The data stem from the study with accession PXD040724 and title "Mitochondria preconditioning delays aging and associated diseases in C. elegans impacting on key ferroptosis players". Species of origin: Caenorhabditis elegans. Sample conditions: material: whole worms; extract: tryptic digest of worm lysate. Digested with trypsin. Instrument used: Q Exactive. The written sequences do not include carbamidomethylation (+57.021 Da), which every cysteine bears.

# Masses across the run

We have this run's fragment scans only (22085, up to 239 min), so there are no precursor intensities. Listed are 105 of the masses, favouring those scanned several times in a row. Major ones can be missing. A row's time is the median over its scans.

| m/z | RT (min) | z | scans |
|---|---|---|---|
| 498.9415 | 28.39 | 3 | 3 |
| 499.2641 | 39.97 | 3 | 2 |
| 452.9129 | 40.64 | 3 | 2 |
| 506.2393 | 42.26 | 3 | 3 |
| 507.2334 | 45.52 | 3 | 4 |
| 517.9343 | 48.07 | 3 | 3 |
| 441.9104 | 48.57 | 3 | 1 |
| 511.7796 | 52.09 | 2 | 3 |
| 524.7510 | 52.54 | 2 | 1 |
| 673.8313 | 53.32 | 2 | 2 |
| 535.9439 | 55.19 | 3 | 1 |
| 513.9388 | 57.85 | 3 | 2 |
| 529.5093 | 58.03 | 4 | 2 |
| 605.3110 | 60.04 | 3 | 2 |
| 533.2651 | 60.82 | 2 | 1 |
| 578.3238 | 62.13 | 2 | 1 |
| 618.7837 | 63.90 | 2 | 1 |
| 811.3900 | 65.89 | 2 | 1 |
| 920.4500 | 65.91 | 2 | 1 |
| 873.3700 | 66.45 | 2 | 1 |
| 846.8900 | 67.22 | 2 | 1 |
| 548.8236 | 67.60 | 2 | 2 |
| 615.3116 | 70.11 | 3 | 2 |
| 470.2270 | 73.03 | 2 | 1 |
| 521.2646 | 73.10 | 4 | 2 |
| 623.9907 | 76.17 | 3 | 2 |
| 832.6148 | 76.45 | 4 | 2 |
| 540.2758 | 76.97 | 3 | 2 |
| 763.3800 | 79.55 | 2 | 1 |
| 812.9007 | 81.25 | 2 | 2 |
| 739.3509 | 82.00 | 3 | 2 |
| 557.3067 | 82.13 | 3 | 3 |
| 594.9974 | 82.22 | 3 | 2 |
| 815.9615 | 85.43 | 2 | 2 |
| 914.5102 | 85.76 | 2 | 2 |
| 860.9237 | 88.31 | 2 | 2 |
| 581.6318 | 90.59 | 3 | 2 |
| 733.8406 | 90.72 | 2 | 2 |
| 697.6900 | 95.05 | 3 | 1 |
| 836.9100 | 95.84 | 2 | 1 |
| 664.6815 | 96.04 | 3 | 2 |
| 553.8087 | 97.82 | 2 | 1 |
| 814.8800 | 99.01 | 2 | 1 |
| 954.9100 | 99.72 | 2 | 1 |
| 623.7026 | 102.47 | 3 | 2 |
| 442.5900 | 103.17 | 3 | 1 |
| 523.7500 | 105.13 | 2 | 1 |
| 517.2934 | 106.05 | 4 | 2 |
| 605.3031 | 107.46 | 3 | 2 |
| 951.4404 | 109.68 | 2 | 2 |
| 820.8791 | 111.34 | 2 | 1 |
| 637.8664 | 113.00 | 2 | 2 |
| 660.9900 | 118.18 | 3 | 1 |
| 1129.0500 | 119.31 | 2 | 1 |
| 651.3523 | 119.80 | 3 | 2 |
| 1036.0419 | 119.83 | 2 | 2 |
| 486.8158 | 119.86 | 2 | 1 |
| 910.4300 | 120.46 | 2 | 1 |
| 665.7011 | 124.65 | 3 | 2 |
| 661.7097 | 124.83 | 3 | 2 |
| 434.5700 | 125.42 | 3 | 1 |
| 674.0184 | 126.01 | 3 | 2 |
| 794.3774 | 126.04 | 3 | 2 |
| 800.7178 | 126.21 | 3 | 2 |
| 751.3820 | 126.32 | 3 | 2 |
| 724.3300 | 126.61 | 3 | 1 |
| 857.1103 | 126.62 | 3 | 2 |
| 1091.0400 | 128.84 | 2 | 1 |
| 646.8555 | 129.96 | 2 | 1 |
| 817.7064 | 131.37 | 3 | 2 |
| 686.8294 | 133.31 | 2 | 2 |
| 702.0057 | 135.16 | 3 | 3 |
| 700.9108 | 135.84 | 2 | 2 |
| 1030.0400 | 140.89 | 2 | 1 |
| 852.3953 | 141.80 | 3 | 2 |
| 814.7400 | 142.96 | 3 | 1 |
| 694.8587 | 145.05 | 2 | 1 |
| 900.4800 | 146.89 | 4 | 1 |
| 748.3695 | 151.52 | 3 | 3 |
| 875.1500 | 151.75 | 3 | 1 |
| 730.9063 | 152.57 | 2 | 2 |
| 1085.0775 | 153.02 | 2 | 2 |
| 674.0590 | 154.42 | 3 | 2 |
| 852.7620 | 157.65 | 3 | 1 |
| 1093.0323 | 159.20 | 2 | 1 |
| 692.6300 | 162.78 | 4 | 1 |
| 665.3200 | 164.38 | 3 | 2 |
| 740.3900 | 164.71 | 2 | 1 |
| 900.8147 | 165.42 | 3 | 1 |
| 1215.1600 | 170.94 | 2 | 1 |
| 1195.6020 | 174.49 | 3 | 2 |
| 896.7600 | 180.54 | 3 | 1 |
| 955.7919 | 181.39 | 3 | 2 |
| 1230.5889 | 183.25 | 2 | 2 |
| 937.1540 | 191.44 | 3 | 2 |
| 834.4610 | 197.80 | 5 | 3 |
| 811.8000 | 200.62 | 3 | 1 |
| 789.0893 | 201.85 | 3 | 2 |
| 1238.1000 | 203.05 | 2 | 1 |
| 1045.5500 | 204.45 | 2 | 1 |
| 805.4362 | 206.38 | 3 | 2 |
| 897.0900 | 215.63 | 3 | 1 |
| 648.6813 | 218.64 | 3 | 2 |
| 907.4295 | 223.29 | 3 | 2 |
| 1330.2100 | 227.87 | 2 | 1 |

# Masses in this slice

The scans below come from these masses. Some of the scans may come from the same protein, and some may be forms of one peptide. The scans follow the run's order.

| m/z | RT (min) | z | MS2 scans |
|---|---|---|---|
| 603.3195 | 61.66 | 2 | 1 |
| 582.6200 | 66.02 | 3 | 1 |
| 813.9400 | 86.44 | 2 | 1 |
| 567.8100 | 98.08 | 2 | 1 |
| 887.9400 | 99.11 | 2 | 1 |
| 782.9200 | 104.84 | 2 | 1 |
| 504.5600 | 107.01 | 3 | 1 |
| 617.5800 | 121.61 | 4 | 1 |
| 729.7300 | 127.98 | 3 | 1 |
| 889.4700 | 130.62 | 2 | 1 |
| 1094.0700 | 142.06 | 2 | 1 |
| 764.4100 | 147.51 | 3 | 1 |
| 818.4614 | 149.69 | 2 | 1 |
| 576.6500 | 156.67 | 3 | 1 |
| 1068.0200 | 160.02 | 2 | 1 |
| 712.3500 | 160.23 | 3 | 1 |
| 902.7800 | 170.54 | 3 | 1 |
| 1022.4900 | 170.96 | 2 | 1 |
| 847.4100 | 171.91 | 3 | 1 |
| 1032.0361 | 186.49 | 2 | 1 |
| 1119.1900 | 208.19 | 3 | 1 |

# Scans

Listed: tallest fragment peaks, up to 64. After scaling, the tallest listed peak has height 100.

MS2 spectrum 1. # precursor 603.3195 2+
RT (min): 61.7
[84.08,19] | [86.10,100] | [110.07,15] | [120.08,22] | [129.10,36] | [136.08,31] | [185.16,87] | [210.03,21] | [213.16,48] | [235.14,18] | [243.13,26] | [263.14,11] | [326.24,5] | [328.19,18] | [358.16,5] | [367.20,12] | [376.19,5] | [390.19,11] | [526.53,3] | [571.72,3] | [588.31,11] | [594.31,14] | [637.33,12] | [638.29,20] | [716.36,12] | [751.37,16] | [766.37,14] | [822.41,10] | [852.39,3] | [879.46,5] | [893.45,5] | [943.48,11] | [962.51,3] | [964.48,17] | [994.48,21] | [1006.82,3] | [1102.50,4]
Fragment assignments: 638.29 y5, 751.37 y6, 376.19 y6²⁺, 822.41 y7, 893.45 y8, 964.48 y9, 367.20 b4-NH3, 594.31 p-H2O²⁺, 86.10 immonium L/I, 136.08 immonium Y
What it could be:
#1 QLAAALGYNER (99%)

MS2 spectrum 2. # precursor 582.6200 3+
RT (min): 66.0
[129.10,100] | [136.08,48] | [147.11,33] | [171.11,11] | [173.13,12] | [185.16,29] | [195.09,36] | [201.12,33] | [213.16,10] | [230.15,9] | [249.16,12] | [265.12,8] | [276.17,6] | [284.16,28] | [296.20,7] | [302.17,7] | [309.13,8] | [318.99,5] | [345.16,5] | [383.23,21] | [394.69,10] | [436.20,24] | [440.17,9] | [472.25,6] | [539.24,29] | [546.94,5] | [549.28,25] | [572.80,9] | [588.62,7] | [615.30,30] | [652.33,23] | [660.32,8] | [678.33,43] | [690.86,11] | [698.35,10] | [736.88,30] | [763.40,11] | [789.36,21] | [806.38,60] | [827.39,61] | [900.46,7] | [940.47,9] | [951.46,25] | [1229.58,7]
Fragment assignments: 276.17 y2, 436.20 y3, 549.28 y4, 678.33 y5, 806.38 y6, 472.25 b4, 698.35 b6, 827.39 b7, 940.47 b8, 660.32 y5-H2O, 789.36 y6-NH3, 394.69 y6-H2O²⁺
What it could be:
#1 SERVPEEIQEICTR (99%)
Another precursor seems to contribute: GHNMVLVTKDPTMHAEMTAIK (4+, m/z 581.79): 147.11 y1, 195.09 b2, 309.13 b3, 440.17 b4, 539.24 b5, 652.33 b6, 763.40 y7, 900.46 y8

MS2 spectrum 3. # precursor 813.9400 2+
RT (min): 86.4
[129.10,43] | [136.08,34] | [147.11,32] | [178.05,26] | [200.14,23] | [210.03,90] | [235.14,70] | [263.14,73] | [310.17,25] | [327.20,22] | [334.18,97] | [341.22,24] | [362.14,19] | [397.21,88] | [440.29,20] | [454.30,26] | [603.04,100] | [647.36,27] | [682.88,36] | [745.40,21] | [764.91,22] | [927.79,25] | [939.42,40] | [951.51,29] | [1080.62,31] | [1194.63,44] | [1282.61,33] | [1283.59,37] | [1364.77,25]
Fragment assignments: 147.11 y1, 310.17 y2, 397.21 y3, 951.51 y8, 1194.63 y10, 647.36 y11²⁺, 682.88 y12²⁺, 263.14 b2, 334.18 b3, 129.10 y1-H2O, 235.14 a2, 327.20 internal LNV, 440.29 internal LNVI, 136.08 immonium Y
What it could be:
#1 VYAVDKDLNVISYK (99%)

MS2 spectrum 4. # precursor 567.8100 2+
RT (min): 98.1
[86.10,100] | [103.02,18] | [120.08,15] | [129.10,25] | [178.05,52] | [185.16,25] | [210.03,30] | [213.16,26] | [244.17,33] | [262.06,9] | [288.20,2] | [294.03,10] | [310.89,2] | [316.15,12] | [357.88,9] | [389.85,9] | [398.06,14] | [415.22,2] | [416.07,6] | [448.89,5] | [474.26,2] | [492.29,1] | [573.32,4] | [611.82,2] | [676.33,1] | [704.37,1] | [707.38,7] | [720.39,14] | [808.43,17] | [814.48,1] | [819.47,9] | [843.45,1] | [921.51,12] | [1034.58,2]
Fragment assignments: 244.17 y2, 573.32 y5, 720.39 y6, 819.47 y7, 316.15 b3, 415.22 b4, 129.10 y1-H2O, 86.10 immonium L/I, 120.08 immonium F
What it could be:
#1 SDIVFTIDPK (90%)

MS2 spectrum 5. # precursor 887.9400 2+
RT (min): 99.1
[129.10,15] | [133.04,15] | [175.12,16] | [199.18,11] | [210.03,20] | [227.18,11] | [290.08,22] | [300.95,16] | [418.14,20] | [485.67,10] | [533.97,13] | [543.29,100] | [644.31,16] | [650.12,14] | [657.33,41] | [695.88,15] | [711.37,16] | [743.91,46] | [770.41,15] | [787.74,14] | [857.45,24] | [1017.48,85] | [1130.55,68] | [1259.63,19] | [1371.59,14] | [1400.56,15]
Fragment assignments: 175.12 y1, 543.29 y5, 657.33 y6, 770.41 y7, 857.45 y8, 1017.48 y9, 1130.55 y10, 227.18 b2, 644.31 b5, 199.18 a2, 290.08 internal CE, 418.14 internal CEQ, 133.04 immonium C(cam)
What it could be:
#1 ILCEQLCSLNPGVDR via the M+1 peak (99%)

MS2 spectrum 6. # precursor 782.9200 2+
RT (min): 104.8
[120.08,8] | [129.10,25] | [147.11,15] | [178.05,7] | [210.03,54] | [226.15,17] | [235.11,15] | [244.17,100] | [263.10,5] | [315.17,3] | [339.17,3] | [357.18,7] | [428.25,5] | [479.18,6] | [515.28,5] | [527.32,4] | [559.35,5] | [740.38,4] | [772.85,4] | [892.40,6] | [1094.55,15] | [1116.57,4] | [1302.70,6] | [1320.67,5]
Fragment assignments: 147.11 y1, 244.17 y2, 559.35 y5, 263.10 b2, 479.18 b4, 892.40 b8, 1320.67 b12, 129.10 y1-H2O, 226.15 y2-H2O, 235.11 a2, 120.08 immonium F
What it could be:
#1 DFDTADKVLTTIPK via the M+1 peak (90%)

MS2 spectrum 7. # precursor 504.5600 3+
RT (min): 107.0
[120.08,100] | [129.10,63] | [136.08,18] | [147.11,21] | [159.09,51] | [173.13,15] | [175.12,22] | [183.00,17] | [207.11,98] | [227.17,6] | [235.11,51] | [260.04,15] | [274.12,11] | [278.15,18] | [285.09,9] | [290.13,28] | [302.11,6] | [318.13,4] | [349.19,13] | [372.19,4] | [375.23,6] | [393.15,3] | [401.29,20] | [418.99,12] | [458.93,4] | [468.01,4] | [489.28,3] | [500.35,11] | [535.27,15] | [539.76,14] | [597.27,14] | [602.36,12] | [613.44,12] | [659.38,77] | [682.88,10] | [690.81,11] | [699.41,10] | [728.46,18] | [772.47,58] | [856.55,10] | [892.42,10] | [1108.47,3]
Fragment assignments: 147.11 y1, 278.15 y2, 349.19 y3, 535.27 y4, 892.42 y7, 539.76 y8²⁺, 597.27 y9²⁺, 318.13 b2, 129.10 y1-H2O, 290.13 a2, 159.09 immonium W
What it could be:
#1 MWDWDNKWAMK via the M+1 peak (99%)

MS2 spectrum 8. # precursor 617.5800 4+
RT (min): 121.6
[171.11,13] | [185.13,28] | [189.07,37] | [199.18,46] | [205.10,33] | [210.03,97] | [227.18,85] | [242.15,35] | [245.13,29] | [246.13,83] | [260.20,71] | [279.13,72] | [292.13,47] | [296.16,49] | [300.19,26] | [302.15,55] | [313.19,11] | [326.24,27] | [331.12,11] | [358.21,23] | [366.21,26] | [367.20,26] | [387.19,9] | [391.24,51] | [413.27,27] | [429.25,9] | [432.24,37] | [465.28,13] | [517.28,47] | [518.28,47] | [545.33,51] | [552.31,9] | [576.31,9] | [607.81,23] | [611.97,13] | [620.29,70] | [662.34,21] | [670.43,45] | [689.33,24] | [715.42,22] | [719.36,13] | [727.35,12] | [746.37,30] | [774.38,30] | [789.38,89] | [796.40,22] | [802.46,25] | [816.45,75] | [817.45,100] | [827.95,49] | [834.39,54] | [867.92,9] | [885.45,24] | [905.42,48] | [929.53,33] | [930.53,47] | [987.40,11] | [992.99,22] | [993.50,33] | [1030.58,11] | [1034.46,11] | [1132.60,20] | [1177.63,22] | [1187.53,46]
Fragment assignments: 260.20 y2, 432.24 y4, 545.33 y5, 715.42 y7, 802.46 y8, 1030.58 y10, 1177.63 y11, 827.95 y15²⁺, 552.31 y15³⁺, 885.45 y16²⁺, 992.99 y18²⁺, 662.34 y18³⁺, 313.19 b3, 719.36 b13²⁺, 296.16 b3-NH3, 366.21 b4-H2O, 367.20 b4-NH3, 465.28 b5-H2O, 867.92 b16-H2O²⁺, 242.15 internal ALG, 300.19 internal LSV, 331.12 internal SQD, 993.50 y18²⁺ M+1
What it could be:
#1 QALAVSQDPDHKFDLSVALGDLK (99%)
Another precursor seems to contribute: KLPLFAFEADVTDQEK (3+, m/z 617.66): 620.29 y5, 834.39 y7, 905.42 y8, 1034.46 y9, 1132.60 b10

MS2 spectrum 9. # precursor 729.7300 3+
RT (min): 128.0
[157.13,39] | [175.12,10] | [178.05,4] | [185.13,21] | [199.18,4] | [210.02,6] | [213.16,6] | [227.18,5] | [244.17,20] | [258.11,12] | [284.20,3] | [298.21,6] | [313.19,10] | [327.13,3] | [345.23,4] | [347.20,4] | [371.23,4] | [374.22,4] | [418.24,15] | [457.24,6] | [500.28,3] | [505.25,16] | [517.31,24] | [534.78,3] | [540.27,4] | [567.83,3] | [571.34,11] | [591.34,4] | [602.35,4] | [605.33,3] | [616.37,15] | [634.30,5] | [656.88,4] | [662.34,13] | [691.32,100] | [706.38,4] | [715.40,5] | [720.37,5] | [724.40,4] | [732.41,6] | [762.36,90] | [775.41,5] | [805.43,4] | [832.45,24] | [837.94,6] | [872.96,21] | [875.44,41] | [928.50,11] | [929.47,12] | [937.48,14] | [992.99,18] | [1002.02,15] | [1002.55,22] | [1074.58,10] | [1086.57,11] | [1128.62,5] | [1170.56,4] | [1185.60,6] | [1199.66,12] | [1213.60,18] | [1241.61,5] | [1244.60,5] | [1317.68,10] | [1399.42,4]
Fragment assignments: 175.12 y1, 345.23 y3, 505.25 y4, 634.30 y5, 691.32 y6, 762.36 y7, 875.44 y8, 1317.68 y12, 1002.02 y19²⁺, 185.13 b2, 457.24 b5, 1086.57 b11, 1199.66 b12, 656.88 b13²⁺, 1213.60 y11-NH3, 724.40 b8-H2O, 534.78 b11-H2O²⁺, 591.34 b12-H2O²⁺, 157.13 a2, 244.17 a3, 199.18 internal LL-CO, 227.18 internal LL, 258.11 internal AGE, 298.21 internal LLA
What it could be:
#1 ALSNAATLKSELLLAGECLGR (99%)

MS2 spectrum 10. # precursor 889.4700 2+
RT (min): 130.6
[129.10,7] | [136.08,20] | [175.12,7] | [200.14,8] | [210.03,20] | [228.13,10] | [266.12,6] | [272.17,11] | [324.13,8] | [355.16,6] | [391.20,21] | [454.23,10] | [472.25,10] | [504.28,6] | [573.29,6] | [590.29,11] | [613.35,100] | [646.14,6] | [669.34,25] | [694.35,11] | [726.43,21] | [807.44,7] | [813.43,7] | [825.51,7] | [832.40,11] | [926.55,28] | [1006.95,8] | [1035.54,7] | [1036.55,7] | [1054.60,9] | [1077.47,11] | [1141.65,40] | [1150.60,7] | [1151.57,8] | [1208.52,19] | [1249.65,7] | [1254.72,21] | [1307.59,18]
Fragment assignments: 175.12 y1, 272.17 y2, 613.35 y5, 726.43 y6, 825.51 y7, 926.55 y8, 1054.60 y9, 1141.65 y10, 1254.72 y11, 136.08 immonium Y
What it could be:
#1 GNSTYLSQTVIPMLPR via the M+1 peak (90%)
#2 GN[Deamidated]STYLSQTVIPMLPR (10%)
The 1 Da shift has two readings: isotope or deamidation.

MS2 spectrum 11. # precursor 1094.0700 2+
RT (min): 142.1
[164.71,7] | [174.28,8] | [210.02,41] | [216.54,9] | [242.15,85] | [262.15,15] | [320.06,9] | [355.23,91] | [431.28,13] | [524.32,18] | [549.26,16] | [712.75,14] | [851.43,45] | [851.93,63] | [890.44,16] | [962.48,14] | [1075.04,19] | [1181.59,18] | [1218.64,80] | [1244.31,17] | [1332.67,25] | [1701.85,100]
Fragment assignments: 262.15 y2, 549.26 y5, 1218.64 y11, 1332.67 y12, 1701.85 y16, 851.43 y16²⁺, 242.15 b2, 355.23 b3, 851.93 y16²⁺ M+1
What it could be:
#1 LQLMPNSANPNVLFVATDSR (90%)

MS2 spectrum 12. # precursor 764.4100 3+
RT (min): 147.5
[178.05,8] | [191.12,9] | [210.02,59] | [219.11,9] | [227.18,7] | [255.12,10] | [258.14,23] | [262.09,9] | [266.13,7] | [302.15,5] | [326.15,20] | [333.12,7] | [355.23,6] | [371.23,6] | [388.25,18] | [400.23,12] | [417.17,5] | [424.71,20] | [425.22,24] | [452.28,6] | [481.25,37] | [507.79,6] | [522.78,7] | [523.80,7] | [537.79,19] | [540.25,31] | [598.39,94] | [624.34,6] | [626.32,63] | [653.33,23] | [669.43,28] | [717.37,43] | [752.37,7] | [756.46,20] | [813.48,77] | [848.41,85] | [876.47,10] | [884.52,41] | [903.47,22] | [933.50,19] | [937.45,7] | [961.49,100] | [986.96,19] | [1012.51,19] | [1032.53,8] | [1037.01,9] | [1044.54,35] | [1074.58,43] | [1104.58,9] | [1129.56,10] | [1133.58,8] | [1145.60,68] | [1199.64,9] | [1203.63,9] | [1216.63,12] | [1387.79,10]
Fragment assignments: 388.25 y3, 598.39 y5, 669.43 y6, 756.46 y7, 813.48 y8, 884.52 y9, 1044.54 y10, 522.78 y10²⁺, 1216.63 y12, 717.37 b7, 848.41 b8, 424.71 b8²⁺, 961.49 b9, 481.25 b9²⁺, 1074.58 b10, 537.79 b10²⁺, 1145.60 b11, 258.14 y2-NH3, 371.23 y3-NH3, 933.50 a9, 227.18 internal LL, 262.09 internal TC, 302.15 internal GLM, 333.12 internal ATC, 355.23 internal LLQ, 452.28 internal PLLQ
What it could be:
#1 ARDFGGLMLLATCAGSAPLLQK via the M+1 peak (99%)

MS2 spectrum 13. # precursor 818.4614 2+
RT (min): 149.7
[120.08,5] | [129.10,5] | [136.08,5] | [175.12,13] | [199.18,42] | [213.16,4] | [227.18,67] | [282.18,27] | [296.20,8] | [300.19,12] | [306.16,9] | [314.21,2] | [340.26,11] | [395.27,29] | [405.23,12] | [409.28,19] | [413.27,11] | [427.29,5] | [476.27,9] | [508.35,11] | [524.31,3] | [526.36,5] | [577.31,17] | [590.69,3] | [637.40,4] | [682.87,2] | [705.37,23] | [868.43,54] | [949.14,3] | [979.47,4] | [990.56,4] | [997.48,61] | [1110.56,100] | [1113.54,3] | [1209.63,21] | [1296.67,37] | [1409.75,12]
Fragment assignments: 175.12 y1, 306.16 y2, 405.23 y3, 476.27 y4, 577.31 y5, 705.37 y6, 868.43 y7, 997.48 y8, 1110.56 y9, 1209.63 y10, 1296.67 y11, 1409.75 y12, 227.18 b2, 340.26 b3, 427.29 b4, 526.36 b5, 979.47 y8-H2O, 409.28 b4-H2O, 508.35 b5-H2O, 199.18 a2, 213.16 internal VL, 282.18 internal LSV-H2O, 296.20 internal LLS-H2O, 300.19 internal LSV, 314.21 internal LLS, 413.27 internal LLSV, 136.08 immonium Y
What it could be:
#1 LLLSVLEYQTAVMR (99%)

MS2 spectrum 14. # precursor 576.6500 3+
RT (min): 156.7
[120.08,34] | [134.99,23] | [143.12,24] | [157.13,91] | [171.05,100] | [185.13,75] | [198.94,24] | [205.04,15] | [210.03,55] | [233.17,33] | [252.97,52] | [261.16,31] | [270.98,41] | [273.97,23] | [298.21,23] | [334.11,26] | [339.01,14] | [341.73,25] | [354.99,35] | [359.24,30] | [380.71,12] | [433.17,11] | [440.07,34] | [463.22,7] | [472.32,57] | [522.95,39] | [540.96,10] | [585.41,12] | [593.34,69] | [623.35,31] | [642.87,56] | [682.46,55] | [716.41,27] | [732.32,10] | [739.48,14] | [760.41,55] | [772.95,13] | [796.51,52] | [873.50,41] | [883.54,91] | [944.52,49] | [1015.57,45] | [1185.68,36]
Fragment assignments: 359.24 y3, 472.32 y4, 585.41 y5, 682.46 y6, 341.73 y6²⁺, 739.48 y7, 796.51 y8, 883.54 y9, 334.11 b3, 433.17 b4, 732.32 b7, 298.21 internal LLA
What it could be:
#1 SDMVLEGISGGPLLALR (99%)

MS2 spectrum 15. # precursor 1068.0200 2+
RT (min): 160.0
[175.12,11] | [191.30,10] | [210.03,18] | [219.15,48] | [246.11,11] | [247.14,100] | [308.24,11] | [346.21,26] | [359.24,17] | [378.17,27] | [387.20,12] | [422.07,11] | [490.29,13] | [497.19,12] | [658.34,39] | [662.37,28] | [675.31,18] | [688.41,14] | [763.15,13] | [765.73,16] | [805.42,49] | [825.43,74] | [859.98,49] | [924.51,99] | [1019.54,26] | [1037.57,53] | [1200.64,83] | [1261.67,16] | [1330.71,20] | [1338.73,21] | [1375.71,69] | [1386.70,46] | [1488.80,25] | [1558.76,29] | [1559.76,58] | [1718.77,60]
Fragment assignments: 175.12 y1, 359.24 y3, 490.29 y4, 662.37 y6, 825.43 y7, 924.51 y8, 1037.57 y9, 1200.64 y10, 1386.70 y12, 1558.76 y14, 1718.77 y15, 247.14 b2, 346.21 b3, 219.15 a2
What it could be:
#1 FVVACGDGEYIVYTAMALR (99%)

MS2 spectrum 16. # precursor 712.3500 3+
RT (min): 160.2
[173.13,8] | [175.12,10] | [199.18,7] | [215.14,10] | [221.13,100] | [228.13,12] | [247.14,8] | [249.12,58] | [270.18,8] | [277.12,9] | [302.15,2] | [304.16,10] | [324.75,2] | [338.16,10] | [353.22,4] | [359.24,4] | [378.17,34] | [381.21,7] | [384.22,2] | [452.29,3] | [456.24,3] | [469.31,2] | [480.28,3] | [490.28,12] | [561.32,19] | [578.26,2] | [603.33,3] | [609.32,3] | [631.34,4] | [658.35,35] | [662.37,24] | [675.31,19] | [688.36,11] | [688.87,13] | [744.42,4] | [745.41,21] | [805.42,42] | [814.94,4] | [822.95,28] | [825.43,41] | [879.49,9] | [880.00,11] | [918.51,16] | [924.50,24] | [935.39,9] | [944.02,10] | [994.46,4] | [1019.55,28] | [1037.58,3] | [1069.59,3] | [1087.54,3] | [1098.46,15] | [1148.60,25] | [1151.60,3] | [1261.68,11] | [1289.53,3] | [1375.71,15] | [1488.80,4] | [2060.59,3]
The same neutral mass as scan 15, in a different charge state and at about the same time. Recurring here: scan 15's b2, y1, y3, y4, y6, y7, y8 and y9.
Fragment assignments: 175.12 y1, 359.24 y3, 490.28 y4, 561.32 y5, 662.37 y6, 825.43 y7, 924.50 y8, 1037.58 y9, 247.14 b2, 935.39 b9, 1098.46 b10, 270.18 internal VVA
What it could be:
#1 FVVACGDGEYIVYTAMALR (99%)

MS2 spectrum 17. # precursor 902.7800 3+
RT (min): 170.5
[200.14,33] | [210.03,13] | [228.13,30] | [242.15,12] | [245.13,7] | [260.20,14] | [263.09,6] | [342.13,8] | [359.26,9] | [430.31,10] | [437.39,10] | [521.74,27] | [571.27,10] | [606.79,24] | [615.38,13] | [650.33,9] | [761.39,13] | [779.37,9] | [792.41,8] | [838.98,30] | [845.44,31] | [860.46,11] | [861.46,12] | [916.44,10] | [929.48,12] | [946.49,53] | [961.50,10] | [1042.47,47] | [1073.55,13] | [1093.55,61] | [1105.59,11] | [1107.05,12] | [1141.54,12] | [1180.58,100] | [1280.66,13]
Fragment assignments: 260.20 y2, 359.26 y3, 430.31 y4, 615.38 y6, 845.44 y8, 946.49 y9, 1093.55 y10, 1180.58 y11, 228.13 b2, 1042.47 b9, 1141.54 b10, 200.14 a2, 242.15 internal IQ
What it could be:
#1 NIQEELDEAVASGAVSFTDDGQAVLK (90%)

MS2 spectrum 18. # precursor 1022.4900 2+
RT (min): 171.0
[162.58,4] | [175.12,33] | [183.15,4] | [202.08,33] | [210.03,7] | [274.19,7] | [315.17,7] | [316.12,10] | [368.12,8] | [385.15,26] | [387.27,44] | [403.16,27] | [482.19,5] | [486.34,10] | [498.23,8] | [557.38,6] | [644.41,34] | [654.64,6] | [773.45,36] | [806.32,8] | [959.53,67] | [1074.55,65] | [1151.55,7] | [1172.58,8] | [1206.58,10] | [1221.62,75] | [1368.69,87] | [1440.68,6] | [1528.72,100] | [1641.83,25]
Fragment assignments: 175.12 y1, 274.19 y2, 387.27 y3, 486.34 y4, 557.38 y5, 644.41 y6, 773.45 y7, 959.53 y8, 1074.55 y9, 1221.62 y10, 1368.69 y11, 1528.72 y12, 1641.83 y13, 202.08 b2, 316.12 b3, 403.16 b4, 385.15 b4-H2O, 498.23 b5-H2O, 806.32 b7-NH3, 315.17 internal NSL
What it could be:
#1 SNNSLCFFDWESAVLVR (90%)

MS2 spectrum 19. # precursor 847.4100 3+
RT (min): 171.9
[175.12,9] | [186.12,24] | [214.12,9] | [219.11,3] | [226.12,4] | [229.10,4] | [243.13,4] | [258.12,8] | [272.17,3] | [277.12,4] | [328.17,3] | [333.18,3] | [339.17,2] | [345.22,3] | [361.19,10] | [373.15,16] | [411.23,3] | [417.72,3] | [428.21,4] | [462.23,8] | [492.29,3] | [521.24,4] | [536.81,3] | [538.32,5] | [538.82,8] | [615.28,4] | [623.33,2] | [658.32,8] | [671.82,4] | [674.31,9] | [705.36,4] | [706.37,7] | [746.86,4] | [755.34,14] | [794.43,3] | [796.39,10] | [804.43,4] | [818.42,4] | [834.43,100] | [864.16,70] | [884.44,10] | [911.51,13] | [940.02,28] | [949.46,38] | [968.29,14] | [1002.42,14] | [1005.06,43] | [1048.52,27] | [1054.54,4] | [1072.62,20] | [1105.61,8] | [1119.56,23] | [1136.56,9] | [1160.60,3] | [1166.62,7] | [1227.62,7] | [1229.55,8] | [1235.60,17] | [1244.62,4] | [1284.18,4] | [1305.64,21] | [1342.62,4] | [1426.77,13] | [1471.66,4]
Fragment assignments: 175.12 y1, 345.22 y3, 492.29 y4, 623.33 y5, 834.43 y7, 417.72 y7²⁺, 949.46 y8, 1048.52 y9, 1119.56 y10, 1305.64 y11, 1235.60 b11, 746.86 b13²⁺, 796.39 b14²⁺, 226.12 b2-NH3
What it could be:
#1 NKDFGQGLEFVWAVDPNMFAVR (90%)

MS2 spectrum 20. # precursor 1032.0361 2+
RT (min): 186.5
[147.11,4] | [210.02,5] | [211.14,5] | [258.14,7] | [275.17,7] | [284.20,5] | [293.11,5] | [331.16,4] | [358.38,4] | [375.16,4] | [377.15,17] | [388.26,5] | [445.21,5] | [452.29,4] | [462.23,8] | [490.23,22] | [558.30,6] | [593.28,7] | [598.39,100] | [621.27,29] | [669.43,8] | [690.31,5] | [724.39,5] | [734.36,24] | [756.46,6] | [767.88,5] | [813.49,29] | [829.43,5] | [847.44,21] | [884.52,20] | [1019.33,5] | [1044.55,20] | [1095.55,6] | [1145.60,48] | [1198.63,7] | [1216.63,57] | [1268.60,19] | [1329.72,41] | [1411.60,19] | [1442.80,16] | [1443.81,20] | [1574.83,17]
Fragment assignments: 147.11 y1, 275.17 y2, 388.26 y3, 598.39 y5, 669.43 y6, 756.46 y7, 813.49 y8, 884.52 y9, 1044.55 y10, 1145.60 y11, 1216.63 y12, 1329.72 y13, 1442.80 y14, 377.15 b4, 490.23 b5, 621.27 b6, 734.36 b7, 847.44 b8, 258.14 y2-NH3, 1198.63 y12-H2O, 829.43 b8-H2O, 462.23 a5, 593.28 a6, 211.14 internal PL, 452.29 internal PLLQ, 1443.81 y14 M+1
What it could be:
#1 DFGGLMLLATCAGSAPLLQK (99%)

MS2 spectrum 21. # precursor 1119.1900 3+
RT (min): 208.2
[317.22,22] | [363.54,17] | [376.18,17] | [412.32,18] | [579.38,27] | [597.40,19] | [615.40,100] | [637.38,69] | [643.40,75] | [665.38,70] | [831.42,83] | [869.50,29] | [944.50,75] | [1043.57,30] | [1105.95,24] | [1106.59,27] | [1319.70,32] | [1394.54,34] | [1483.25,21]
Fragment assignments: 317.22 y3, 831.42 y8, 944.50 y9, 1043.57 y10, 1319.70 y12
What it could be:
#1 YSAEAVANATEVTEDGIEDAFEVIGEQAEAVK (60%)

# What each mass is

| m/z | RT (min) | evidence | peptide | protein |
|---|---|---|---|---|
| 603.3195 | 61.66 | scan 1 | QLAAALGYNER | disl-2 |
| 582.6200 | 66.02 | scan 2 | SERVPEEIQEICTR | disl-2 |
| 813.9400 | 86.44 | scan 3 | VYAVDKDLNVISYK | copb-2 |
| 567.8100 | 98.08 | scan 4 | SDIVFTIDPK | disl-2 |
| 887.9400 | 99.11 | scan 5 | ILCEQLCSLNPGVDR via the M+1 peak | disl-2 |
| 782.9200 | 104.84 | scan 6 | DFDTADKVLTTIPK via the M+1 peak | copb-2 |
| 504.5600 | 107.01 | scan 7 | MWDWDNKWAMK via the M+1 peak | copb-2 |
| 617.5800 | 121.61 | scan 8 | QALAVSQDPDHKFDLSVALGDLK | copb-2 |
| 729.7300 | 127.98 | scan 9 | ALSNAATLKSELLLAGECLGR | copb-2 |
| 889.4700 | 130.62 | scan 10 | GNSTYLSQTVIPMLPR via the M+1 peak | disl-2 |
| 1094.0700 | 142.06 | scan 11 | LQLMPNSANPNVLFVATDSR | disl-2 |
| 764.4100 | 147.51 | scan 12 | ARDFGGLMLLATCAGSAPLLQK via the M+1 peak | copb-2 |
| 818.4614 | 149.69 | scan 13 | LLLSVLEYQTAVMR | copb-2 |
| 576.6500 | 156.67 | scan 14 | SDMVLEGISGGPLLALR | copb-2 |
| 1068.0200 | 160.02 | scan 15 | FVVACGDGEYIVYTAMALR | copb-2 |
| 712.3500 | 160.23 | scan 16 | FVVACGDGEYIVYTAMALR | copb-2 |
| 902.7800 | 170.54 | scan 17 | NIQEELDEAVASGAVSFTDDGQAVLK | copb-2 |
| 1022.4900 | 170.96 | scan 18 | SNNSLCFFDWESAVLVR | copb-2 |
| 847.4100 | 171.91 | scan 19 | NKDFGQGLEFVWAVDPNMFAVR | copb-2 |
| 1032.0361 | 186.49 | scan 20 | DFGGLMLLATCAGSAPLLQK | copb-2 |
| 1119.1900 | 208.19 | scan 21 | YSAEAVANATEVTEDGIEDAFEVIGEQAEAVK (uncertain) | copb-2, if the peptide is right |

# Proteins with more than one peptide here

- Scans 1, 2, 4, 5, 10 and 11: 6 peptides of DIS3-like exonuclease 2 (disl-2, Q09568). These scans cover residues 215-234, 338-347, 399-429 and 680-704 of its 848 residues.
- Scans 3, 6, 7, 8, 9, 12, 13, 14, 15, 16, 17, 18, 19 and 20: 13 peptides of Probable coatomer subunit beta' (copb-2, Q20168). These scans cover residues 125-135, 369-409, 429-462, 572-599, 601-614, 632-654, 671-713 and 835-860 of its 1000 residues. Scan 21 may belong here too.